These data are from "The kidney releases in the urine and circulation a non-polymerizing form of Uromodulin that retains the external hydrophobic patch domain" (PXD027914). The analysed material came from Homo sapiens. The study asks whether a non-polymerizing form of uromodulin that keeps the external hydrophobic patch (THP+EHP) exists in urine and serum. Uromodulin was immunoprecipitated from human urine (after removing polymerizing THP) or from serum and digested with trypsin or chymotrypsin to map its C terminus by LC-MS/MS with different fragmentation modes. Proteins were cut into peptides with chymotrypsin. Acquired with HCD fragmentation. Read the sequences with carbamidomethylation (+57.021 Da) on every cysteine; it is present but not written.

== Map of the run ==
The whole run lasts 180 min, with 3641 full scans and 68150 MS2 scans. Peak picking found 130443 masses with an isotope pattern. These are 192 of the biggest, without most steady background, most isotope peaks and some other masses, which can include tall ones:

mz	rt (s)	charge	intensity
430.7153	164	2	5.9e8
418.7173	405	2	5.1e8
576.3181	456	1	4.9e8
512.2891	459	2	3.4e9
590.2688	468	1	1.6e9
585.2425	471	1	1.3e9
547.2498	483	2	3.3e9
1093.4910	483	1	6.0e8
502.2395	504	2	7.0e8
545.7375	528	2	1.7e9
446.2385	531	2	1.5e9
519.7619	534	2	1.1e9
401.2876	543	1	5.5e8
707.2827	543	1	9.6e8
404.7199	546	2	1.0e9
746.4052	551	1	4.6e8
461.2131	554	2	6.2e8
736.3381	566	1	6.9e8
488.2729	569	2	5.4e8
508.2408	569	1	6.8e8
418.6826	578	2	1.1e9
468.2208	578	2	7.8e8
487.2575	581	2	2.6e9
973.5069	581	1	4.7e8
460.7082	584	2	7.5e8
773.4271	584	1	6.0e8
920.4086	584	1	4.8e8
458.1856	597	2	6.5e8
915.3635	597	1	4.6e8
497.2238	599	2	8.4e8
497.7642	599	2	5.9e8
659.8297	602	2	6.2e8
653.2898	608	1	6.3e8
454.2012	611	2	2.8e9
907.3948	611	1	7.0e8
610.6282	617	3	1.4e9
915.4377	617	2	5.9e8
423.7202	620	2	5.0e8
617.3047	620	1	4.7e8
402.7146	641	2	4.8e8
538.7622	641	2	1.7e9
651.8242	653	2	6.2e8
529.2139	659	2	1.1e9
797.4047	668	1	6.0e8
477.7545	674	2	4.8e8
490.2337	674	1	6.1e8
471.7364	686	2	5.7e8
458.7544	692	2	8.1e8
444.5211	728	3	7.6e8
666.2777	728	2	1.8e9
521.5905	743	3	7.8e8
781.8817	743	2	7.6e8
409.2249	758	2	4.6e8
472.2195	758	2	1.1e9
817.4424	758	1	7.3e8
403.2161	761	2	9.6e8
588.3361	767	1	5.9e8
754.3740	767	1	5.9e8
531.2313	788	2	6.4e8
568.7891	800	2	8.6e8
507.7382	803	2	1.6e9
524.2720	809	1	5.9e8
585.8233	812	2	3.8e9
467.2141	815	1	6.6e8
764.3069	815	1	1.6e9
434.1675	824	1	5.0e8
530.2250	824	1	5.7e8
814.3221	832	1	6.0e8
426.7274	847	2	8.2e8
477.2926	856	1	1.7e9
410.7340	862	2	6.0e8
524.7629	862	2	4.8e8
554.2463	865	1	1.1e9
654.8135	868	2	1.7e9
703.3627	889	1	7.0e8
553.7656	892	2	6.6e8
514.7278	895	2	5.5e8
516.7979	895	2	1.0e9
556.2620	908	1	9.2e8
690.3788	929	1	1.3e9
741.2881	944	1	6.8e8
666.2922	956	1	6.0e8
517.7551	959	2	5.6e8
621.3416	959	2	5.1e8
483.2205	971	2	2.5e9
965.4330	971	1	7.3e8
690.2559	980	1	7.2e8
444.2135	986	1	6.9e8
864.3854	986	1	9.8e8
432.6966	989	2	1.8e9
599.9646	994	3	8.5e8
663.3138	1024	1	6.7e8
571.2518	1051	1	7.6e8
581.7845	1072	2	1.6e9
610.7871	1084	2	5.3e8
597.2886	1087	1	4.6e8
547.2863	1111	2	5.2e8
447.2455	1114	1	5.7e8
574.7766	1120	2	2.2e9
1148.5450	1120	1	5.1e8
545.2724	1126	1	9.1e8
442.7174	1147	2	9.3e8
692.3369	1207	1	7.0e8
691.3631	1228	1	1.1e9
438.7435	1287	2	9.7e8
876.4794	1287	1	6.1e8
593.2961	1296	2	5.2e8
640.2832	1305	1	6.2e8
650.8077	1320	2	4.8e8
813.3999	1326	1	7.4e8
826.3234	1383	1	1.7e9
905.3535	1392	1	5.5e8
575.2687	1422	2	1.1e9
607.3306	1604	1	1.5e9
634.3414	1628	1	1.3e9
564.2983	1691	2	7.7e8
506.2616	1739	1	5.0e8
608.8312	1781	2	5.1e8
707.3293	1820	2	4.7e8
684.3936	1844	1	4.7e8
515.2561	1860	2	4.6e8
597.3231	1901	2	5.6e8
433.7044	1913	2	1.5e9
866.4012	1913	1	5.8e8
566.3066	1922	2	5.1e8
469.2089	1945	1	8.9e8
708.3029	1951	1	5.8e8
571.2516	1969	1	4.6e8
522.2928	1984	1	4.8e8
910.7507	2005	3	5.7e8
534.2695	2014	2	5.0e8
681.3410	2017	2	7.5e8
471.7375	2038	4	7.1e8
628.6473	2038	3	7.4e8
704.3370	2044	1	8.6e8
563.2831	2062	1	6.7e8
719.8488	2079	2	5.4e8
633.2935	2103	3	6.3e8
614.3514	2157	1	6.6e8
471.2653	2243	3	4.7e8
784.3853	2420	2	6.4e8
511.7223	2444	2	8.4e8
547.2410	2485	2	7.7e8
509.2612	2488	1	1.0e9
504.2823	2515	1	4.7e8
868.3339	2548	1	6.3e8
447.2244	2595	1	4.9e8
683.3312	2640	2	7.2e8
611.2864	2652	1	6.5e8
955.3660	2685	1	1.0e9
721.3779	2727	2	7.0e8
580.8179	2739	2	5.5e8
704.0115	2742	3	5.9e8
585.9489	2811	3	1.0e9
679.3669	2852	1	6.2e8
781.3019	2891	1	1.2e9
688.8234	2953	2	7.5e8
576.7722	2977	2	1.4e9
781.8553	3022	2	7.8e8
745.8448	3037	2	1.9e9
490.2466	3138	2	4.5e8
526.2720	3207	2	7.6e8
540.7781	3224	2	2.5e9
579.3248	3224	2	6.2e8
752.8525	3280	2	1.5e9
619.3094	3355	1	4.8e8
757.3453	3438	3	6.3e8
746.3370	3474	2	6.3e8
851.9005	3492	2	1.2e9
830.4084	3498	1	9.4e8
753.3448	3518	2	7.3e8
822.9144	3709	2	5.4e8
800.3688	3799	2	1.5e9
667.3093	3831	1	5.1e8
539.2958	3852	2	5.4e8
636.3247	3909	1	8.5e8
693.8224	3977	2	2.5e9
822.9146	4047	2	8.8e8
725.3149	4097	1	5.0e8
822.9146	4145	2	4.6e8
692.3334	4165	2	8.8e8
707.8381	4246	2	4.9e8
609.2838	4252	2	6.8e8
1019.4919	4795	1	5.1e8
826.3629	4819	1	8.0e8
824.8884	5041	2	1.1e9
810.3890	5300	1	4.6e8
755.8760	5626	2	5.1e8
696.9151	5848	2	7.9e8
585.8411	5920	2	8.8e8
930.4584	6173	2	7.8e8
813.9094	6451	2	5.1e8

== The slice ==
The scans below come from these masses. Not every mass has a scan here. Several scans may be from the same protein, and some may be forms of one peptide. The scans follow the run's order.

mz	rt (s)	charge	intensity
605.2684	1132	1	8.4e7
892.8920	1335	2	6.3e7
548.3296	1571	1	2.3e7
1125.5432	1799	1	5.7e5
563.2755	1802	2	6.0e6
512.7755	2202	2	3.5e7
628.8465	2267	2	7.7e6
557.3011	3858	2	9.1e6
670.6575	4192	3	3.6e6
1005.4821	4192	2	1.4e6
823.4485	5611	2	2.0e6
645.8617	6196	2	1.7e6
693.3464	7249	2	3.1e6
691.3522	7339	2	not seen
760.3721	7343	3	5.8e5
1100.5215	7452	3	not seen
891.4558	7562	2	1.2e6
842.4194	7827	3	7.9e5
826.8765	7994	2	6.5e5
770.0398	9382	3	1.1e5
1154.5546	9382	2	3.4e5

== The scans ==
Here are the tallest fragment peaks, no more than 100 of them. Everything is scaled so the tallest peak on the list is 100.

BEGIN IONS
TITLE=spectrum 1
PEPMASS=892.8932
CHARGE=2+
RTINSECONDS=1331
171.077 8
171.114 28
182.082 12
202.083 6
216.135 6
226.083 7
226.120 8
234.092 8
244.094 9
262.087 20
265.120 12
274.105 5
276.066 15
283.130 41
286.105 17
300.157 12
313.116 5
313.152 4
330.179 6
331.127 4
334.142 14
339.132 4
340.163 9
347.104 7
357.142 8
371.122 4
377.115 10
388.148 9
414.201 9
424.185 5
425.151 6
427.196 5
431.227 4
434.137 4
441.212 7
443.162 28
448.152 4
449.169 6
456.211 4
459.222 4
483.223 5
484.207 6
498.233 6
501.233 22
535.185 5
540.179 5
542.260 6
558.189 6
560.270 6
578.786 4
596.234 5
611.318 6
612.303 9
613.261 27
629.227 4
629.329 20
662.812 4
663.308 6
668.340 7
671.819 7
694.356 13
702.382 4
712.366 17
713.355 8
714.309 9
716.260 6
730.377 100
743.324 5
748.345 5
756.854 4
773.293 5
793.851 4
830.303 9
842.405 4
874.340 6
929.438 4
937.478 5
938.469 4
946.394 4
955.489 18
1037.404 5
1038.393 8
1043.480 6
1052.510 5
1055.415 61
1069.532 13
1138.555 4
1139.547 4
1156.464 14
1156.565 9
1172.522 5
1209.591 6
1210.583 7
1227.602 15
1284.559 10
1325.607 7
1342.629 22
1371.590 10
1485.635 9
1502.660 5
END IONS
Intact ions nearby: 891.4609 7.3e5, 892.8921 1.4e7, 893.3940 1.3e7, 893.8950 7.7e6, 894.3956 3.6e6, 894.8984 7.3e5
Putative peptide: GIENSKTPQNSADCTY 99%
Assigned peaks: b2 = 171.114; y1 = 182.082; NS internal = 202.083; SK internal = 216.135; EN-18 internal = 226.083; PQ internal = 226.120; CT-28 internal = 234.092; EN internal = 244.094; CT internal = 262.087; y2-18 = 265.120; SAD internal = 274.105; DC internal = 276.066; y2 = 283.130; b3 = 300.157; ENS-18 internal = 313.116; NSK internal = 330.179; ENS internal = 331.127; PQN internal = 340.163; ADC internal = 347.104; DCT internal = 377.115; NSAD internal = 388.148; b4 = 414.201; y3-18 = 425.151; PQNS internal = 427.196; NSKT internal = 431.227; SADC internal = 434.137; TPQN internal = 441.212; y3 = 443.162; ADCT internal = 448.152; ENSK internal = 459.222; b5-18 = 483.223; b5-17 = 484.207; PQNSA internal = 498.233; b5 = 501.233; y4-18 = 540.179; y4 = 558.189; b11^2 = 578.786; b6-18 = 611.318; b6-17 = 612.303; PQNSAD internal = 613.261; y5 = 629.227; b6 = 629.329; b13-18^2 = 662.812; b13-17^2 = 663.308; b13^2 = 671.819; a7 = 702.382; b7-18 = 712.366; b7-17 = 713.355; y6 = 716.260; b7 = 730.377; y13^2 = 743.324; b15-17^2 = 793.851; y7 = 830.303; b9-18 = 937.478; b9-17 = 938.469; b9 = 955.489; y9-18 = 1037.404; y9-17 = 1038.393; b10-17 = 1052.510; y9 = 1055.415; b10 = 1069.532; b11-18 = 1138.555; b11-17 = 1139.547; y10 = 1156.464; b11 = 1156.565; b12-18 = 1209.591; b12-17 = 1210.583; b12 = 1227.602; y11 = 1284.559; b13-17 = 1325.607; b13 = 1342.629; y12 = 1371.590; y13 = 1485.635; b14 = 1502.660

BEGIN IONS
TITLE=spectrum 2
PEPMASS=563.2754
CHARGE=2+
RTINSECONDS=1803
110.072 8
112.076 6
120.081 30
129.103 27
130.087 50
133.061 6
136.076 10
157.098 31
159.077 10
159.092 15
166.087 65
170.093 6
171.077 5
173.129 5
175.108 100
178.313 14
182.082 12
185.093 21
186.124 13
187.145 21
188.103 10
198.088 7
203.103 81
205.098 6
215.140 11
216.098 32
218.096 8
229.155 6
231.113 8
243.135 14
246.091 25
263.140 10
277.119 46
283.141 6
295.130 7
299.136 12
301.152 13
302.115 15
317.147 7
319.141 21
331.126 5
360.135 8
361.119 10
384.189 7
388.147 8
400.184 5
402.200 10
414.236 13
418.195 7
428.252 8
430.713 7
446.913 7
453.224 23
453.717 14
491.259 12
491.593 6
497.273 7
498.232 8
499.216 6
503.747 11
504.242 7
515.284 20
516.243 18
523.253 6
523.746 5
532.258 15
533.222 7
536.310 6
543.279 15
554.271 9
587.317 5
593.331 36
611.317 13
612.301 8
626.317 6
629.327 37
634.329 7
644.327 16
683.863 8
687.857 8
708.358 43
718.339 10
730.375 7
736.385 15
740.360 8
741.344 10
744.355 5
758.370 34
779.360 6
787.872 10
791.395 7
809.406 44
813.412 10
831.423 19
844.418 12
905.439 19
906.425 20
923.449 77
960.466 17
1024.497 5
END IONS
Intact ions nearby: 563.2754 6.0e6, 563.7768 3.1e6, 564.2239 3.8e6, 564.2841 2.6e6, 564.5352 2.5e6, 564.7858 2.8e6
Putative peptide: TTNTDGKIEF 99%
From: Gamma-glutamyl hydrolase (GGH, Q92820)
Assigned peaks: imm. F = 120.081; y1 = 166.087; a2 = 175.108; b2-18 = 185.093; GK internal = 186.124; TN-28 internal = 188.103; TN-18 internal = 198.088; b2 = 203.103; IE-28 internal = 215.140; TN internal = 216.098; IE internal = 243.135; y2-18 = 277.119; y2 = 295.130; b3-18 = 299.136; DGK internal = 301.152; b3 = 317.147; NTD internal = 331.126; NTDG internal = 388.147; b4-18 = 400.184; TDGK internal = 402.200; DGKI internal = 414.236; b4 = 418.195; GKIE internal = 428.252; y8-18^2 = 453.224; y8-17^2 = 453.717; y9-18^2 = 503.747; y9-17^2 = 504.242; b5 = 533.222; y4 = 536.310; prec-18^2 = 554.271; y5 = 593.331; y6 = 708.358; b7 = 718.339; y7-18 = 791.395; y7 = 809.406; b8-18 = 813.412; b8 = 831.423; y8-18 = 905.439; y8-17 = 906.425; y8 = 923.449; b9 = 960.466; y9 = 1024.497

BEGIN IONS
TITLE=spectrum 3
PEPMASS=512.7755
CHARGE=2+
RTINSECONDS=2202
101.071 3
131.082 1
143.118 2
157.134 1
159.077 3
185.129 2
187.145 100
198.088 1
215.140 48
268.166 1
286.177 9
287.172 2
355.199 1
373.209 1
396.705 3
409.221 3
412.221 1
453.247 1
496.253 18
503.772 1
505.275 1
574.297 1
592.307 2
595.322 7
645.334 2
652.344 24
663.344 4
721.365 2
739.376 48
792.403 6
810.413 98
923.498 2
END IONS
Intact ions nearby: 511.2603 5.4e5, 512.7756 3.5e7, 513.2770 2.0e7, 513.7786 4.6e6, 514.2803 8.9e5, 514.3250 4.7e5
Putative peptide: TLASGVSSRF 99%
Assigned peaks: AS-28 internal = 131.082; LA-28 internal = 157.134; AS internal = 159.077; LA internal = 185.129; a2 = 187.145; b2 = 215.140; b3-18 = 268.166; b3 = 286.177; b4-18 = 355.199; b4 = 373.209; y8-18^2 = 396.705; y3 = 409.221; b5-18 = 412.221; y9-18^2 = 453.247; y4 = 496.253; prec-18^2 = 503.772; y5 = 595.322; y6 = 652.344; y7-18 = 721.365; y7 = 739.376; y8-18 = 792.403; y8 = 810.413; y9 = 923.498

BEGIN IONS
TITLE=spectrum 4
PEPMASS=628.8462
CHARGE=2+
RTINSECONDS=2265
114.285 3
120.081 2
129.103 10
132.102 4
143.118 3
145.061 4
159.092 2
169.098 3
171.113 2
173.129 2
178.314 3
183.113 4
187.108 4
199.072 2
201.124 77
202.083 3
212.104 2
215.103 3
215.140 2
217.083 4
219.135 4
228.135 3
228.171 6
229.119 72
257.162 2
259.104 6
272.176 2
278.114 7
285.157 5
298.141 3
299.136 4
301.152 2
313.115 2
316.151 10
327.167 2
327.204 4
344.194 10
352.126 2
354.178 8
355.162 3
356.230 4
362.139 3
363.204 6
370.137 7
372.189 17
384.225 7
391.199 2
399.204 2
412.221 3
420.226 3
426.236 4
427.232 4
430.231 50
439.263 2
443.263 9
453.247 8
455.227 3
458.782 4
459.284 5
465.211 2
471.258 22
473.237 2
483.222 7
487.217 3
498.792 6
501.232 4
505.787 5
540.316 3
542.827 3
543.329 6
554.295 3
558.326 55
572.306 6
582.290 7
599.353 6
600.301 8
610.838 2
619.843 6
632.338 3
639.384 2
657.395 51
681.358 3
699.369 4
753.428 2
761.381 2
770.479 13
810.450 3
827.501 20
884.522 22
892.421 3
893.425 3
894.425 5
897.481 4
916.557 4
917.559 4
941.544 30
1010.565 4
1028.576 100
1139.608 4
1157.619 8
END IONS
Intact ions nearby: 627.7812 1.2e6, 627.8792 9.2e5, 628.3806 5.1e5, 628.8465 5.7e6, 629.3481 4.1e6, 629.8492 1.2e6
Putative peptide: VESGGGLVKPGGSL 99%
From: Immunoglobulin heavy variable 3-21 (IGHV3-21, A0A0B4J1V1) (or a close relative)
Assigned peaks: y1 = 132.102; GL-28 internal = 143.118; SG internal = 145.061; GL internal = 171.113; ES-18 internal = 199.072; a2 = 201.124; SGG internal = 202.083; PGG internal = 212.104; ES internal = 217.083; y2 = 219.135; GGL internal = 228.135; VK internal = 228.171; b2 = 229.119; SGGG internal = 259.104; GGGL internal = 285.157; b3-18 = 298.141; PGGS internal = 299.136; b3 = 316.151; GGLV internal = 327.204; b4-18 = 355.162; y5-18 = 412.221; y5 = 430.231; b6 = 487.217; y12-18^2 = 505.787; y6-18 = 540.316; b13-18^2 = 554.295; y6 = 558.326; a7 = 572.306; b7-18 = 582.290; b7 = 600.301; prec-18^2 = 619.843; y7-18 = 639.384; y7 = 657.395; b8-18 = 681.358; b8 = 699.369; y8 = 770.479; y9 = 827.501; y10 = 884.522; y11 = 941.544; y12-18 = 1010.565; y12 = 1028.576; y13-18 = 1139.608; y13 = 1157.619

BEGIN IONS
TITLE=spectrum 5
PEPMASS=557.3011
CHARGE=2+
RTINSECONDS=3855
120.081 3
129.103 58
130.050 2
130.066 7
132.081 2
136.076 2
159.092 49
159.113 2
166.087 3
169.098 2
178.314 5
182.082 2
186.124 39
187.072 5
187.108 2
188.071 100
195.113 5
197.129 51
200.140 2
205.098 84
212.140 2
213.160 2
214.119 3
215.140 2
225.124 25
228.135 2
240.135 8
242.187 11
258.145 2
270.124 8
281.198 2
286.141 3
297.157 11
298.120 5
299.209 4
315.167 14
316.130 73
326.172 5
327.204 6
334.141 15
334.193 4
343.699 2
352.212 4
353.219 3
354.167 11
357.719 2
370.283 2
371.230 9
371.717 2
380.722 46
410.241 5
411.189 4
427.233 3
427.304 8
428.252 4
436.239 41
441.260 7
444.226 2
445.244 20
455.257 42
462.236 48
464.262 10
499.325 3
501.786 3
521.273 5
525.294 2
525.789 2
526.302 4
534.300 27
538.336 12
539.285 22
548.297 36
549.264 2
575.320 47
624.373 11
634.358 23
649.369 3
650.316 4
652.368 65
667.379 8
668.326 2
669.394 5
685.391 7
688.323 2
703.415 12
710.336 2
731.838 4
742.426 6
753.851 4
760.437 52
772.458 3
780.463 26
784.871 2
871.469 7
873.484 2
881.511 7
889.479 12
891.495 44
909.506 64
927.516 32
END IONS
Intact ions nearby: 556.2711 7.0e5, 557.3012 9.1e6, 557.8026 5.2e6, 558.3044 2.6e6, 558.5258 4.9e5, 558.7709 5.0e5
Putative peptide: unknown

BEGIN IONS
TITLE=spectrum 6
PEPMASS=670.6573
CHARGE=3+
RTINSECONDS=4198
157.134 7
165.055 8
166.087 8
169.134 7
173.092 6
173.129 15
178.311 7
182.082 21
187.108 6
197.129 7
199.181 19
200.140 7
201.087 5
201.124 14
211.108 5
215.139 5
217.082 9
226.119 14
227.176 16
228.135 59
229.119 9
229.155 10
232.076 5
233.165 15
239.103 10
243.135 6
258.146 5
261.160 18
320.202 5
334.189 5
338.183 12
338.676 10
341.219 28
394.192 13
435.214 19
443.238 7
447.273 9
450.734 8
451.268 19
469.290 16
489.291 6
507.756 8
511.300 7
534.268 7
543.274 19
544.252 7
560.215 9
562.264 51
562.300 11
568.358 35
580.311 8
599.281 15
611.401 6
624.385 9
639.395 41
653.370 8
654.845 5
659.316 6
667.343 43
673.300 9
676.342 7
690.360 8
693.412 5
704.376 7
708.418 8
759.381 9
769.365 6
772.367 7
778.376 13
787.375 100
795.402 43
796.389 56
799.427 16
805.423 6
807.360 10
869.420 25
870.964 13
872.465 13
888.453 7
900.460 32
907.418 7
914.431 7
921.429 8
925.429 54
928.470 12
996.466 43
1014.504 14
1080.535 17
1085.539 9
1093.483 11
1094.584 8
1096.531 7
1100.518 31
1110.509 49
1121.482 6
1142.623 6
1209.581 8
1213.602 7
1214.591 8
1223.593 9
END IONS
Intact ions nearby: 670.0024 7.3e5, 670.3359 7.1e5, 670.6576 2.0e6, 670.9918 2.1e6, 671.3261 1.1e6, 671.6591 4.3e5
Putative peptide: ERFEPQINAEESEIRY 99%
From: Glycerol kinase (GK, P32189) (or a close relative)
Assigned peaks: AE-28 internal = 173.092; y1 = 182.082; IN-28 internal = 200.140; AE internal = 201.087; EI-28 internal = 215.139; ES internal = 217.082; PQ internal = 226.119; IN internal = 228.135; EI internal = 243.135; y2 = 338.183; b6^2 = 394.192; b7^2 = 450.734; y3 = 451.268; b8^2 = 507.756; b9-18^2 = 534.268; b9^2 = 543.274; b4-18 = 544.252; b4 = 562.264; y4-18 = 562.300; y4 = 580.311; b10-17^2 = 599.281; b5 = 659.316; y5 = 667.343; a6 = 759.381; b6-18 = 769.365; y6-18 = 778.376; b6 = 787.375; y6 = 796.389; a7 = 872.465; b7 = 900.460; y7-18 = 907.418; y7 = 925.429; y8 = 996.466; b8 = 1014.504; b9 = 1085.539; y9-17 = 1093.483; y9 = 1110.509; b10 = 1214.591; y10 = 1223.593

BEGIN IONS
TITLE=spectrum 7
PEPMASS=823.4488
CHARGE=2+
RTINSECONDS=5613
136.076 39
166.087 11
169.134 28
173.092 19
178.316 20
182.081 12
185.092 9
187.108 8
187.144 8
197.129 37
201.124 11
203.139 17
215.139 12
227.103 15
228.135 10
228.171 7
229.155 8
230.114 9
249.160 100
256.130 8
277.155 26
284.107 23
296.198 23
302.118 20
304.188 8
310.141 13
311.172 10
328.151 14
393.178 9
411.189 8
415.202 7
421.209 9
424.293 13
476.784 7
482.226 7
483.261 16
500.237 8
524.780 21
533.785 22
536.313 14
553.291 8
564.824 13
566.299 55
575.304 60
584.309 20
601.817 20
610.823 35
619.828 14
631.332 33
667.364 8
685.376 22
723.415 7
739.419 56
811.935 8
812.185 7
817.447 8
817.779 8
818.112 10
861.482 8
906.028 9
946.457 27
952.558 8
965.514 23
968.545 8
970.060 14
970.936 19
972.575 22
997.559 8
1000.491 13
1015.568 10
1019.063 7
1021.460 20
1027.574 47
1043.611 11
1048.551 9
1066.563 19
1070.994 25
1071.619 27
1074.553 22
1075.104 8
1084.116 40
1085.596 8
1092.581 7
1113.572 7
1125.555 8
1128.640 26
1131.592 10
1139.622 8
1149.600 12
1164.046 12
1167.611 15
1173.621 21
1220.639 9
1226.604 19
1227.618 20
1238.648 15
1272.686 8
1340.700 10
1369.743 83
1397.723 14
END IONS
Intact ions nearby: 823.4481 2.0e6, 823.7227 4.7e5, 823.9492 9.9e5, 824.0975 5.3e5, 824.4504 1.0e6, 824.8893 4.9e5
Putative peptide: YIPVVKPSMPETTAL 99%
From: Glycerol kinase (GK, P32189)
Assigned peaks: imm. Y = 136.076; y2 = 203.139; a2 = 249.160; b2 = 277.155; PVV internal = 296.198; y3 = 304.188; PET-18 internal = 310.141; PET internal = 328.151; PVVK internal = 424.293; PETTA internal = 500.237; y6 = 631.332; y13^2 = 685.376; y9 = 946.457; b9-18 = 997.559; b9 = 1015.568; y10 = 1074.553; y11 = 1173.621; y12 = 1272.686; y13 = 1369.743

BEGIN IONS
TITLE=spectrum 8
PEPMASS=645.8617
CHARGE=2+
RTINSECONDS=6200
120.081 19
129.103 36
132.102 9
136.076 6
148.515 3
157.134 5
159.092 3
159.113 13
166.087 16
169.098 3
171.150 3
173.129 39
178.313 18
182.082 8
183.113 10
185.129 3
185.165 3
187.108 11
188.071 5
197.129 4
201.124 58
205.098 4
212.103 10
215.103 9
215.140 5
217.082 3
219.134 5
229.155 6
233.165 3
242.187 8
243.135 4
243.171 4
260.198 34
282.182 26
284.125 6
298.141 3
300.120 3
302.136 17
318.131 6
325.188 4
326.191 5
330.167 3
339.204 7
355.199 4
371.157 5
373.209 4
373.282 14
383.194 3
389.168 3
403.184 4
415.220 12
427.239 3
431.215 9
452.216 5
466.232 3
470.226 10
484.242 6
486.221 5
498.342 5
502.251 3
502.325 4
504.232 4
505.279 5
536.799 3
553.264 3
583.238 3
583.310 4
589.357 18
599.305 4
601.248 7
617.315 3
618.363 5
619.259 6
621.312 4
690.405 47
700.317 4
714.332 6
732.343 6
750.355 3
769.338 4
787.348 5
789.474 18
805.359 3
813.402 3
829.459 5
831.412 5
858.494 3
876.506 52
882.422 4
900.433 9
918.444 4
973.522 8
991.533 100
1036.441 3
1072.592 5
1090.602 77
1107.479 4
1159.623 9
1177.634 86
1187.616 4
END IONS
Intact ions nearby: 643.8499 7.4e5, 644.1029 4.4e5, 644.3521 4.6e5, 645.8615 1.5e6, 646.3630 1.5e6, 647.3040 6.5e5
Putative peptide: ISVDSVTSEIKL 99%
From: Desmoglein-2 (DSG2, Q14126)
Assigned peaks: y1 = 132.102; SV-28 internal = 159.113; SV-18 internal = 169.098; a2 = 173.129; b2-18 = 183.113; SV internal = 187.108; b2 = 201.124; VD internal = 215.103; EI-28 internal = 215.140; SE internal = 217.082; y2-18 = 242.187; EI internal = 243.135; y2-17 = 243.171; y2 = 260.198; b3-18 = 282.182; SVD-18 internal = 284.125; TSE-18 internal = 300.120; SVD internal = 302.136; TSE internal = 318.131; SEI internal = 330.167; y3 = 373.282; SVDS internal = 389.168; DSVT internal = 403.184; b4 = 415.220; TSEI internal = 431.215; b5-18 = 484.242; b5 = 502.251; y4 = 502.325; y10-18^2 = 536.799; b6-18 = 583.310; y5 = 589.357; y6 = 690.405; y7 = 789.474; y8-18 = 858.494; y8 = 876.506; b9-18 = 900.433; b9 = 918.444; y9-18 = 973.522; y9 = 991.533; y10-18 = 1072.592; y10 = 1090.602; b11 = 1159.623; y11 = 1177.634

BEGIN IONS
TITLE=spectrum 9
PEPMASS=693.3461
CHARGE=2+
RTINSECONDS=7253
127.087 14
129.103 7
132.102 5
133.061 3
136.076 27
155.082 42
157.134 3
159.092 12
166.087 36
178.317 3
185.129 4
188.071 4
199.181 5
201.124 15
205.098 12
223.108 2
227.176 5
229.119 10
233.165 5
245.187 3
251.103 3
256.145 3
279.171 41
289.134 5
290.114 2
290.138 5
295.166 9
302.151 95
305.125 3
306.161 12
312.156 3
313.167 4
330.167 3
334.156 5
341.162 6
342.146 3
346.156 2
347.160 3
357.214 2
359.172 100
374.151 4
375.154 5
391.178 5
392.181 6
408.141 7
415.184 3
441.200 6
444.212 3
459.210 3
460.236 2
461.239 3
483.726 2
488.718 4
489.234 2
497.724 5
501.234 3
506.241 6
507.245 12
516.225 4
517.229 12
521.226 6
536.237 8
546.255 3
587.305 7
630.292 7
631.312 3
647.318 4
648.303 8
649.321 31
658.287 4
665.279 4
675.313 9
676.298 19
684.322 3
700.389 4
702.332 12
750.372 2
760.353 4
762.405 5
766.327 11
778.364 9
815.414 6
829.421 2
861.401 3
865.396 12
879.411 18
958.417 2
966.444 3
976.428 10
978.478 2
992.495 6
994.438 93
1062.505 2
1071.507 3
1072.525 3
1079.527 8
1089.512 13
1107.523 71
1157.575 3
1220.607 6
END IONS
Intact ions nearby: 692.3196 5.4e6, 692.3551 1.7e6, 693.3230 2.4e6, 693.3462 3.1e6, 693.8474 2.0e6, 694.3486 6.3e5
Putative peptide: DLTEKDYEILF 99%
From: Gamma-glutamyl hydrolase (GGH, Q92820)
Assigned peaks: imm. Y = 136.076; y1 = 166.087; a2 = 201.124; b2 = 229.119; y2 = 279.171; b3-18 = 312.156; b3 = 330.167; DYE internal = 408.141; b4-18 = 441.200; b4 = 459.210; b8-18^2 = 488.718; b8^2 = 497.724; DYEI internal = 521.226; EKDY internal = 536.237; b5 = 587.305; b6-18 = 684.322; b6 = 702.332; b7 = 865.396; a8 = 966.444; b8-18 = 976.428; b8 = 994.438; a9 = 1079.527; b9-18 = 1089.512; b9 = 1107.523; y9 = 1157.575; b10 = 1220.607

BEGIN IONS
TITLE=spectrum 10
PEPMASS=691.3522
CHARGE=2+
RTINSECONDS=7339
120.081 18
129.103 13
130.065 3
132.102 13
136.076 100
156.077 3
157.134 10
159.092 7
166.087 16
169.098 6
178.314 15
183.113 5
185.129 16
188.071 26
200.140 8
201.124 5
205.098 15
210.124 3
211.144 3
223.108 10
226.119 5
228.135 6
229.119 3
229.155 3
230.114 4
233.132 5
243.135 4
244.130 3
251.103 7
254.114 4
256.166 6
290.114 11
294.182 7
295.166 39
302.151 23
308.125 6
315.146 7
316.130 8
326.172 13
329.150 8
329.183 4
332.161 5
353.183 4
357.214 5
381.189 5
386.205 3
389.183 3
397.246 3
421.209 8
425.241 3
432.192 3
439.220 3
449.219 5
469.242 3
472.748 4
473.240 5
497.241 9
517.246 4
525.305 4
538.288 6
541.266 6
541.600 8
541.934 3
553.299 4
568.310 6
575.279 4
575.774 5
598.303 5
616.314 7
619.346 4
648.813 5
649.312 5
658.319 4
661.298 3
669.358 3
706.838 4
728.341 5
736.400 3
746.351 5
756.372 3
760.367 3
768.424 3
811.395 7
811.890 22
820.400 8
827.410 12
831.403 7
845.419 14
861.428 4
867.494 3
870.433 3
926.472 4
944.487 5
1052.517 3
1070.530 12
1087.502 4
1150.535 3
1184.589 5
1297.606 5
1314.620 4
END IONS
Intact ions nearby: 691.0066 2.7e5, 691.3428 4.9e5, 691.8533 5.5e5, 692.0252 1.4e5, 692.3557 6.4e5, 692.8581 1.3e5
Putative peptide: unassigned

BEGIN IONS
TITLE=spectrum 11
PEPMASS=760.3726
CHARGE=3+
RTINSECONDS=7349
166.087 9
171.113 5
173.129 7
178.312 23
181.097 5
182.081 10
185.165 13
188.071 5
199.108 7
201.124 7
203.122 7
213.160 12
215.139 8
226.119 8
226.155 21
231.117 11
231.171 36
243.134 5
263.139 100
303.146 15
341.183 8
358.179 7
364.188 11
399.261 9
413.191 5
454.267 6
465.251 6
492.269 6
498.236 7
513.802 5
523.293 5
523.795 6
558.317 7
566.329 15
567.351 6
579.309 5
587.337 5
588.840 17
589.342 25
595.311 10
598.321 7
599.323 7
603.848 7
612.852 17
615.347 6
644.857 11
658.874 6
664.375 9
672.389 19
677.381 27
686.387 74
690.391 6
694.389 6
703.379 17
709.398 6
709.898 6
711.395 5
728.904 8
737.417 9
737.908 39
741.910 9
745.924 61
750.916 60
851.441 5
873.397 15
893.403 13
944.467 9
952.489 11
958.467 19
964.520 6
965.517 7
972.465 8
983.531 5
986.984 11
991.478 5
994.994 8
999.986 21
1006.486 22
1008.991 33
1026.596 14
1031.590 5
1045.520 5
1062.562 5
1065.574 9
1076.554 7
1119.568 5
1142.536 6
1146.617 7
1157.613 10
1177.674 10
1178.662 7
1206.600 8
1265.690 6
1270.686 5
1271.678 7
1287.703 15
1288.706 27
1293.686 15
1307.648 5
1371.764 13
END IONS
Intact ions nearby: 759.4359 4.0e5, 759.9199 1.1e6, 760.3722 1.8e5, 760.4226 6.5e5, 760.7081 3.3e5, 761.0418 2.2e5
Putative peptide: NKDTGELN(deam)VTSILDREETPF 75%; N(deam)KDTGELNVTSILDREETPF 10%; something else 15%
Too few site-determining ions to place the modification firmly.
From: Desmoglein-2 (DSG2, Q14126)
Assigned peaks, assuming the first: y1 = 166.087; b2-17 = 226.119; y2 = 263.139; y3 = 364.188; b5-18 = 498.236; b8 = 873.397; y7 = 893.403; a9 = 944.467; b17^2 = 958.467; b9 = 972.465; b18-18^2 = 999.986; y8 = 1006.486; b18^2 = 1008.991; y9 = 1119.568; b11-18 = 1142.536; y10 = 1206.600; y11 = 1307.648

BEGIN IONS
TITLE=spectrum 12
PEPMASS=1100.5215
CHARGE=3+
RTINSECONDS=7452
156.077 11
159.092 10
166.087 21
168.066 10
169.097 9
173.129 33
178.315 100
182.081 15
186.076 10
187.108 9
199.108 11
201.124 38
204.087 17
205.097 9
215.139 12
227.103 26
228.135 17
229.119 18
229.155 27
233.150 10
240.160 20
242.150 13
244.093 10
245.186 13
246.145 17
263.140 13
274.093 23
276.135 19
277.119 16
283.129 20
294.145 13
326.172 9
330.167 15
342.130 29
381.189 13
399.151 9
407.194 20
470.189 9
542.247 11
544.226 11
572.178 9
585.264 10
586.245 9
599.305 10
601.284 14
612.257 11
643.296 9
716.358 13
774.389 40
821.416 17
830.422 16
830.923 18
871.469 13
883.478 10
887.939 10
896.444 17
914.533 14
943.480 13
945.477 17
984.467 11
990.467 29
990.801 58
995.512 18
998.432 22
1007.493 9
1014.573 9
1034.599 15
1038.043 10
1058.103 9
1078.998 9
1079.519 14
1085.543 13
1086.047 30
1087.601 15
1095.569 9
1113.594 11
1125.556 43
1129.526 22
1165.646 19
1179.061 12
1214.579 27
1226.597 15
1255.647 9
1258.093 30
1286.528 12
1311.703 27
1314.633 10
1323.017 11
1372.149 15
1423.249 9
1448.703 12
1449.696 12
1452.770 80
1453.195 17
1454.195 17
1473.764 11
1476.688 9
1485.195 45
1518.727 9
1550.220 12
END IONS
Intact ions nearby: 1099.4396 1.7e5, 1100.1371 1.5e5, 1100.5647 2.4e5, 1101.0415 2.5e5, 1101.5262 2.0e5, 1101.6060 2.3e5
Putative peptide: SLEPEDLSAVTM(ox)ERFEPQINAEESEIRY as its M+1 isotope 90%
From: Glycerol kinase (GK, P32189) (or a close relative)
Assigned peaks: a2 = 173.129; y1 = 182.081; b2 = 201.124; b3 = 330.167; y25^3 = 990.467; y25^3 M+1 = 990.801; y17^2 = 1078.998; y18^2 = 1129.526; y19^2 = 1179.061; y20^2 = 1214.579; y21^2 = 1258.093; y22^2 = 1314.633; y23^2 = 1372.149; y12 = 1448.703; y12 M+1 = 1449.696; y25-64^2 = 1453.195; y25-17^2 = 1476.688; y25^2 = 1485.195; b27-18^2 = 1550.220

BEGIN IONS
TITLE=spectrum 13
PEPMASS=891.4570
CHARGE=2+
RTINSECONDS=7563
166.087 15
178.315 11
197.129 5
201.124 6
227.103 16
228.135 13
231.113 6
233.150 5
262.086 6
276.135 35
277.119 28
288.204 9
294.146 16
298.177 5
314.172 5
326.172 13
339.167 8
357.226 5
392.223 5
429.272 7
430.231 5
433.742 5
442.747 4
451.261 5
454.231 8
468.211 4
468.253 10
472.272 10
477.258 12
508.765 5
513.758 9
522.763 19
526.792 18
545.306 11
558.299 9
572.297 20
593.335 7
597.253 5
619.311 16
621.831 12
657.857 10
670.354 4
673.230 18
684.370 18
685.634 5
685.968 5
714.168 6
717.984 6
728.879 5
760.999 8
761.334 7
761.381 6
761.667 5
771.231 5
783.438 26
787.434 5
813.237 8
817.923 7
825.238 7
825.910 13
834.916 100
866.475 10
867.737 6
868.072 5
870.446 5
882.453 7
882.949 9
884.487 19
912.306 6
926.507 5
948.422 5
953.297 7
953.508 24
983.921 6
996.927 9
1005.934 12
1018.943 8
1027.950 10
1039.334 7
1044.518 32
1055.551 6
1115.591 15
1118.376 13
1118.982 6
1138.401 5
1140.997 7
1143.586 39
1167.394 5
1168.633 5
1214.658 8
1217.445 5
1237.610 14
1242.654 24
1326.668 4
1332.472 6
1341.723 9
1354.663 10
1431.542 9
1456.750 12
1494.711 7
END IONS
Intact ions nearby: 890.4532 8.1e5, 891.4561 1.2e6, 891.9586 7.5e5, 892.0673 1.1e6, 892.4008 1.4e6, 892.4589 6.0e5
Putative peptide: (pyro)-QVQEELERLEQERL 90%
From: Solute carrier family 12 member 1 (SLC12A1, Q13621)
Assigned peaks: y2 = 288.204; b3 = 339.167; b4 = 468.211; y7^2 = 472.272; y4 = 545.306; y9^2 = 593.335; b5 = 597.253; b10^2 = 619.311; y10^2 = 657.857; y6 = 787.434; b13^2 = 825.910; prec-18^2 = 882.453; prec-17^2 = 882.949; y7-17 = 926.507; y8-17 = 1055.551; y9-17 = 1168.633; b10 = 1237.610; b12 = 1494.711

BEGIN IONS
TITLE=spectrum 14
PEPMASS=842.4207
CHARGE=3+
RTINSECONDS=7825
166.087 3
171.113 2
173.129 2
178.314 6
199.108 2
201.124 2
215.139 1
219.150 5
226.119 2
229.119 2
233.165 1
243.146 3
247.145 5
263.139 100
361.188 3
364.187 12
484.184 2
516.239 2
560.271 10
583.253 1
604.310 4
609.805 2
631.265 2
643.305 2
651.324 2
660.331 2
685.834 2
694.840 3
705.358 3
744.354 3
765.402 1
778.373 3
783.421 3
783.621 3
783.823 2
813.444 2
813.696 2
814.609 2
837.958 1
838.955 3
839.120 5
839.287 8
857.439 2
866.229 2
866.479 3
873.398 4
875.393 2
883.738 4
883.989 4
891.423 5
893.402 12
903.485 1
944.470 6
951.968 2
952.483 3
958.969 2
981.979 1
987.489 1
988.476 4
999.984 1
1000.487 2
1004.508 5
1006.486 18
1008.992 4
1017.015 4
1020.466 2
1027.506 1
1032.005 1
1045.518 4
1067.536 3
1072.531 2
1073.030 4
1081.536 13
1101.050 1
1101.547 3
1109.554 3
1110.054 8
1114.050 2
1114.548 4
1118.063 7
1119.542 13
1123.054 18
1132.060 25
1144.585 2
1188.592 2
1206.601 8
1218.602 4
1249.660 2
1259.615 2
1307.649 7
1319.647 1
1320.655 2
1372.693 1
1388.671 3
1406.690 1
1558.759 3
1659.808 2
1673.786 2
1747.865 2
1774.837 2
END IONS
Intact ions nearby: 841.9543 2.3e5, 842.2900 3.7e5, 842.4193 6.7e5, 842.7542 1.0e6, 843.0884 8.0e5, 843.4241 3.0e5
Putative peptide: VFNKDTGELN(deam)VTSILDREETPF 99%
From: Desmoglein-2 (DSG2, Q14126)
Assigned peaks: y1 = 166.087; TP-28 internal = 171.113; VT-28 internal = 173.129; TP internal = 199.108; VT internal = 201.124; a2 = 219.150; LN(deam) internal = 229.119; NK internal = 243.146; b2 = 247.145; y2 = 263.139; b3 = 361.188; y3 = 364.187; REET internal = 516.239; b10^2 = 560.271; b5 = 604.310; b11^2 = 609.805; b12-18^2 = 651.324; b12^2 = 660.331; b13-18^2 = 694.840; b6 = 705.358; y6 = 778.373; y7-18 = 875.393; b8 = 891.423; y7 = 893.402; b9-17 = 987.489; y8-18 = 988.476; b9 = 1004.508; y8 = 1006.486; b18^2 = 1017.015; b19-18^2 = 1072.531; b19-17^2 = 1073.030; b19^2 = 1081.536; b10 = 1119.542; b20-18^2 = 1123.054; b20^2 = 1132.060; y10-18 = 1188.592; y10 = 1206.601; b11 = 1218.602; y11 = 1307.649; b12 = 1319.647; b12 M+1 = 1320.655; b13-18 = 1388.671; b13 = 1406.690; b16 = 1747.865

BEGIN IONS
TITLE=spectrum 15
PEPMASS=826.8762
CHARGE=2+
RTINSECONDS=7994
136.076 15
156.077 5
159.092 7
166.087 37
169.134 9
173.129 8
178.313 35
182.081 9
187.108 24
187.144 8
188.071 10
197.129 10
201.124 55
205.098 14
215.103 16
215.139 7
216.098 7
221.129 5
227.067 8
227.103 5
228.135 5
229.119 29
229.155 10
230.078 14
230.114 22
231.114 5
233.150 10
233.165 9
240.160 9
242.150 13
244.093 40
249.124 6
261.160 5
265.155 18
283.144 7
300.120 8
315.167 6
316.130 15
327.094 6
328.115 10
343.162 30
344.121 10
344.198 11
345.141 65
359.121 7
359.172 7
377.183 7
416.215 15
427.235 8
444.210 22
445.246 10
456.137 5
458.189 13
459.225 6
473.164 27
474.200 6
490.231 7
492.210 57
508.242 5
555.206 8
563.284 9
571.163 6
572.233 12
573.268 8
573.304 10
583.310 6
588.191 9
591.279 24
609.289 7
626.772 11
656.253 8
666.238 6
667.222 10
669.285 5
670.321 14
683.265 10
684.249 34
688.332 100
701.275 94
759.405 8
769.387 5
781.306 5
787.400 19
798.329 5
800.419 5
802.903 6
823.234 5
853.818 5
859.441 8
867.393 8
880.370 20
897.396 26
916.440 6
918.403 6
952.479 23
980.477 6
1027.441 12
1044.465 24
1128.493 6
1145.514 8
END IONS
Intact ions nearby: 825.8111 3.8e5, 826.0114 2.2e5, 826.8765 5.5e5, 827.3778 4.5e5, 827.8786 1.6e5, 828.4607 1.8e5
Putative peptide: DINDNEPVFTQDVF 99%
From: Desmoglein-2 (DSG2, Q14126)
Assigned peaks: y1 = 166.087; a2 = 201.124; b2 = 229.119; y2 = 265.155; a3 = 315.167; b3 = 343.162; NDN internal = 344.121; PVF internal = 344.198; TQD internal = 345.141; DNE internal = 359.121; FTQ-18 internal = 359.172; FTQ internal = 377.183; TQDV internal = 444.210; PVFT internal = 445.246; b4 = 458.189; NDNE internal = 473.164; y4-18 = 490.231; FTQD internal = 492.210; y4 = 508.242; b5-17 = 555.206; b5 = 572.233; PVFTQ internal = 573.304; y5-18 = 591.279; y5 = 609.289; b6-18 = 683.265; b6-17 = 684.249; PVFTQD internal = 688.332; b6 = 701.275; b7-17 = 781.306; b7 = 798.329; b8-17 = 880.370; b8 = 897.396; y8 = 952.479; b9-17 = 1027.441; b9 = 1044.465; b10-17 = 1128.493; b10 = 1145.514

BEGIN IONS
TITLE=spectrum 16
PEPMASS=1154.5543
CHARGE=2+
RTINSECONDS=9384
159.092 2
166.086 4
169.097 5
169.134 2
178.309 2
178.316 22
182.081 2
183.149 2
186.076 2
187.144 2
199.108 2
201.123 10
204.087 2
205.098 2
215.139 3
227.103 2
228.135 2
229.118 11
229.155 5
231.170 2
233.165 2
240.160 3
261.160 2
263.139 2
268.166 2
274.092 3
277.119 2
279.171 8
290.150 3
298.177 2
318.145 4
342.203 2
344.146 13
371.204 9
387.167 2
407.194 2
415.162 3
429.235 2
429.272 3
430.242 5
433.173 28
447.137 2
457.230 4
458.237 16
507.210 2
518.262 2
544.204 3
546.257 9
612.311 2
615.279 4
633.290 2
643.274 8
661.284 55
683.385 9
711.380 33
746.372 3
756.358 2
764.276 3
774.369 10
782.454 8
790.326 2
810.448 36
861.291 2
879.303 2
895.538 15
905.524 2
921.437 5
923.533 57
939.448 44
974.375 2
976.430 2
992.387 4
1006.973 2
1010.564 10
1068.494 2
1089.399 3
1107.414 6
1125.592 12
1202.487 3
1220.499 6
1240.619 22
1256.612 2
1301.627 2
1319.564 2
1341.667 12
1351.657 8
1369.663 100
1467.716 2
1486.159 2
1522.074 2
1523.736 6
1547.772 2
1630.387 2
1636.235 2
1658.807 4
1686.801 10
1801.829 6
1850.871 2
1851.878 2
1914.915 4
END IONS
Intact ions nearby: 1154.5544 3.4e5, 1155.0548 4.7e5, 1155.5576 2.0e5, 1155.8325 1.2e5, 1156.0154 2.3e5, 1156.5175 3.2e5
Putative peptide: (ac)-ATRSPGVVISDDEPGYDLDLF 99%
From: Hypoxanthine-guanine phosphoribosyltransferase (HPRT1, P00492)
Assigned peaks: y1 = 166.086; EP-28 internal = 199.108; IS internal = 201.123; EP internal = 227.103; DL internal = 229.118; y2-18 = 261.160; y2 = 279.171; PGY internal = 318.145; LDL internal = 342.203; DLD internal = 344.146; b3 = 371.204; a4 = 430.242; PGYD internal = 433.173; SDDE internal = 447.137; DLDL internal = 457.230; b4 = 458.237; YDLD internal = 507.210; PGYDL internal = 546.257; b6 = 612.311; PGYDLD internal = 661.284; a7 = 683.385; b7 = 711.380; a8 = 782.454; b8 = 810.448; a9 = 895.538; b9-18 = 905.524; y8-18 = 921.437; b9 = 923.533; y8 = 939.448; b10 = 1010.564; y9 = 1068.494; b11 = 1125.592; b12 = 1240.619; a13 = 1341.667; b13-18 = 1351.657; b13 = 1369.663; b15 = 1523.736; a16 = 1658.807; b16 = 1686.801; b17 = 1801.829; y17 = 1850.871; y17 M+1 = 1851.878; b18 = 1914.915

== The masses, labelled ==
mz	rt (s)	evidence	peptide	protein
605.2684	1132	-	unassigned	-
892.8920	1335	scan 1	GIENSKTPQNSADCTY	-
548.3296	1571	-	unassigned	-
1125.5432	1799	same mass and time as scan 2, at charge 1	TTNTDGKIEF	GGH
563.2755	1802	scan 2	TTNTDGKIEF	GGH
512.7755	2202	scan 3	TLASGVSSRF	-
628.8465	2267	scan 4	VESGGGLVKPGGSL	IGHV3-21 (or a close relative)
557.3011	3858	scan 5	unassigned	-
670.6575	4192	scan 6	ERFEPQINAEESEIRY	GK (or a close relative)
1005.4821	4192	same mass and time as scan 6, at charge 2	ERFEPQINAEESEIRY	GK (or a close relative)
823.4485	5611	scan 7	YIPVVKPSMPETTAL	GK
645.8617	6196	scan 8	ISVDSVTSEIKL	DSG2
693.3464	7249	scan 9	DLTEKDYEILF	GGH
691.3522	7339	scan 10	unassigned	-
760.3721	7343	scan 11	NKDTGELN(deam)VTSILDREETPF (site uncertain)	DSG2
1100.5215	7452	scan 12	SLEPEDLSAVTM(ox)ERFEPQINAEESEIRY as its M+1 isotope	GK (or a close relative)
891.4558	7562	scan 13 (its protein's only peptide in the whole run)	(pyro)-QVQEELERLEQERL	SLC12A1 (rests on one peptide)
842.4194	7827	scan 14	VFNKDTGELN(deam)VTSILDREETPF	DSG2
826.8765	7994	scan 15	DINDNEPVFTQDVF	DSG2
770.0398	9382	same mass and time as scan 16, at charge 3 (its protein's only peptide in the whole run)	(ac)-ATRSPGVVISDDEPGYDLDLF	HPRT1 (rests on one peptide)
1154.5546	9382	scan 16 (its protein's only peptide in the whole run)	(ac)-ATRSPGVVISDDEPGYDLDLF	HPRT1 (rests on one peptide)

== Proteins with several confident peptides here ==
- Scans 2 and 9: 2 peptides of Gamma-glutamyl hydrolase (GGH, Q92820). These scans cover residues 77-87 and 218-227 of its 318 residues.
- Scans 6, 7 and 12: 3 peptides of Glycerol kinase (GK, P32189). These scans cover residues 449-463 and 479-506 of its 559 residues. 2 of the peptides could also come from a close relative.
- Scans 8, 11, 14 and 15: 4 peptides of Desmoglein-2 (DSG2, Q14126). These scans cover residues 103-124, 151-164 and 438-449 of its 1118 residues.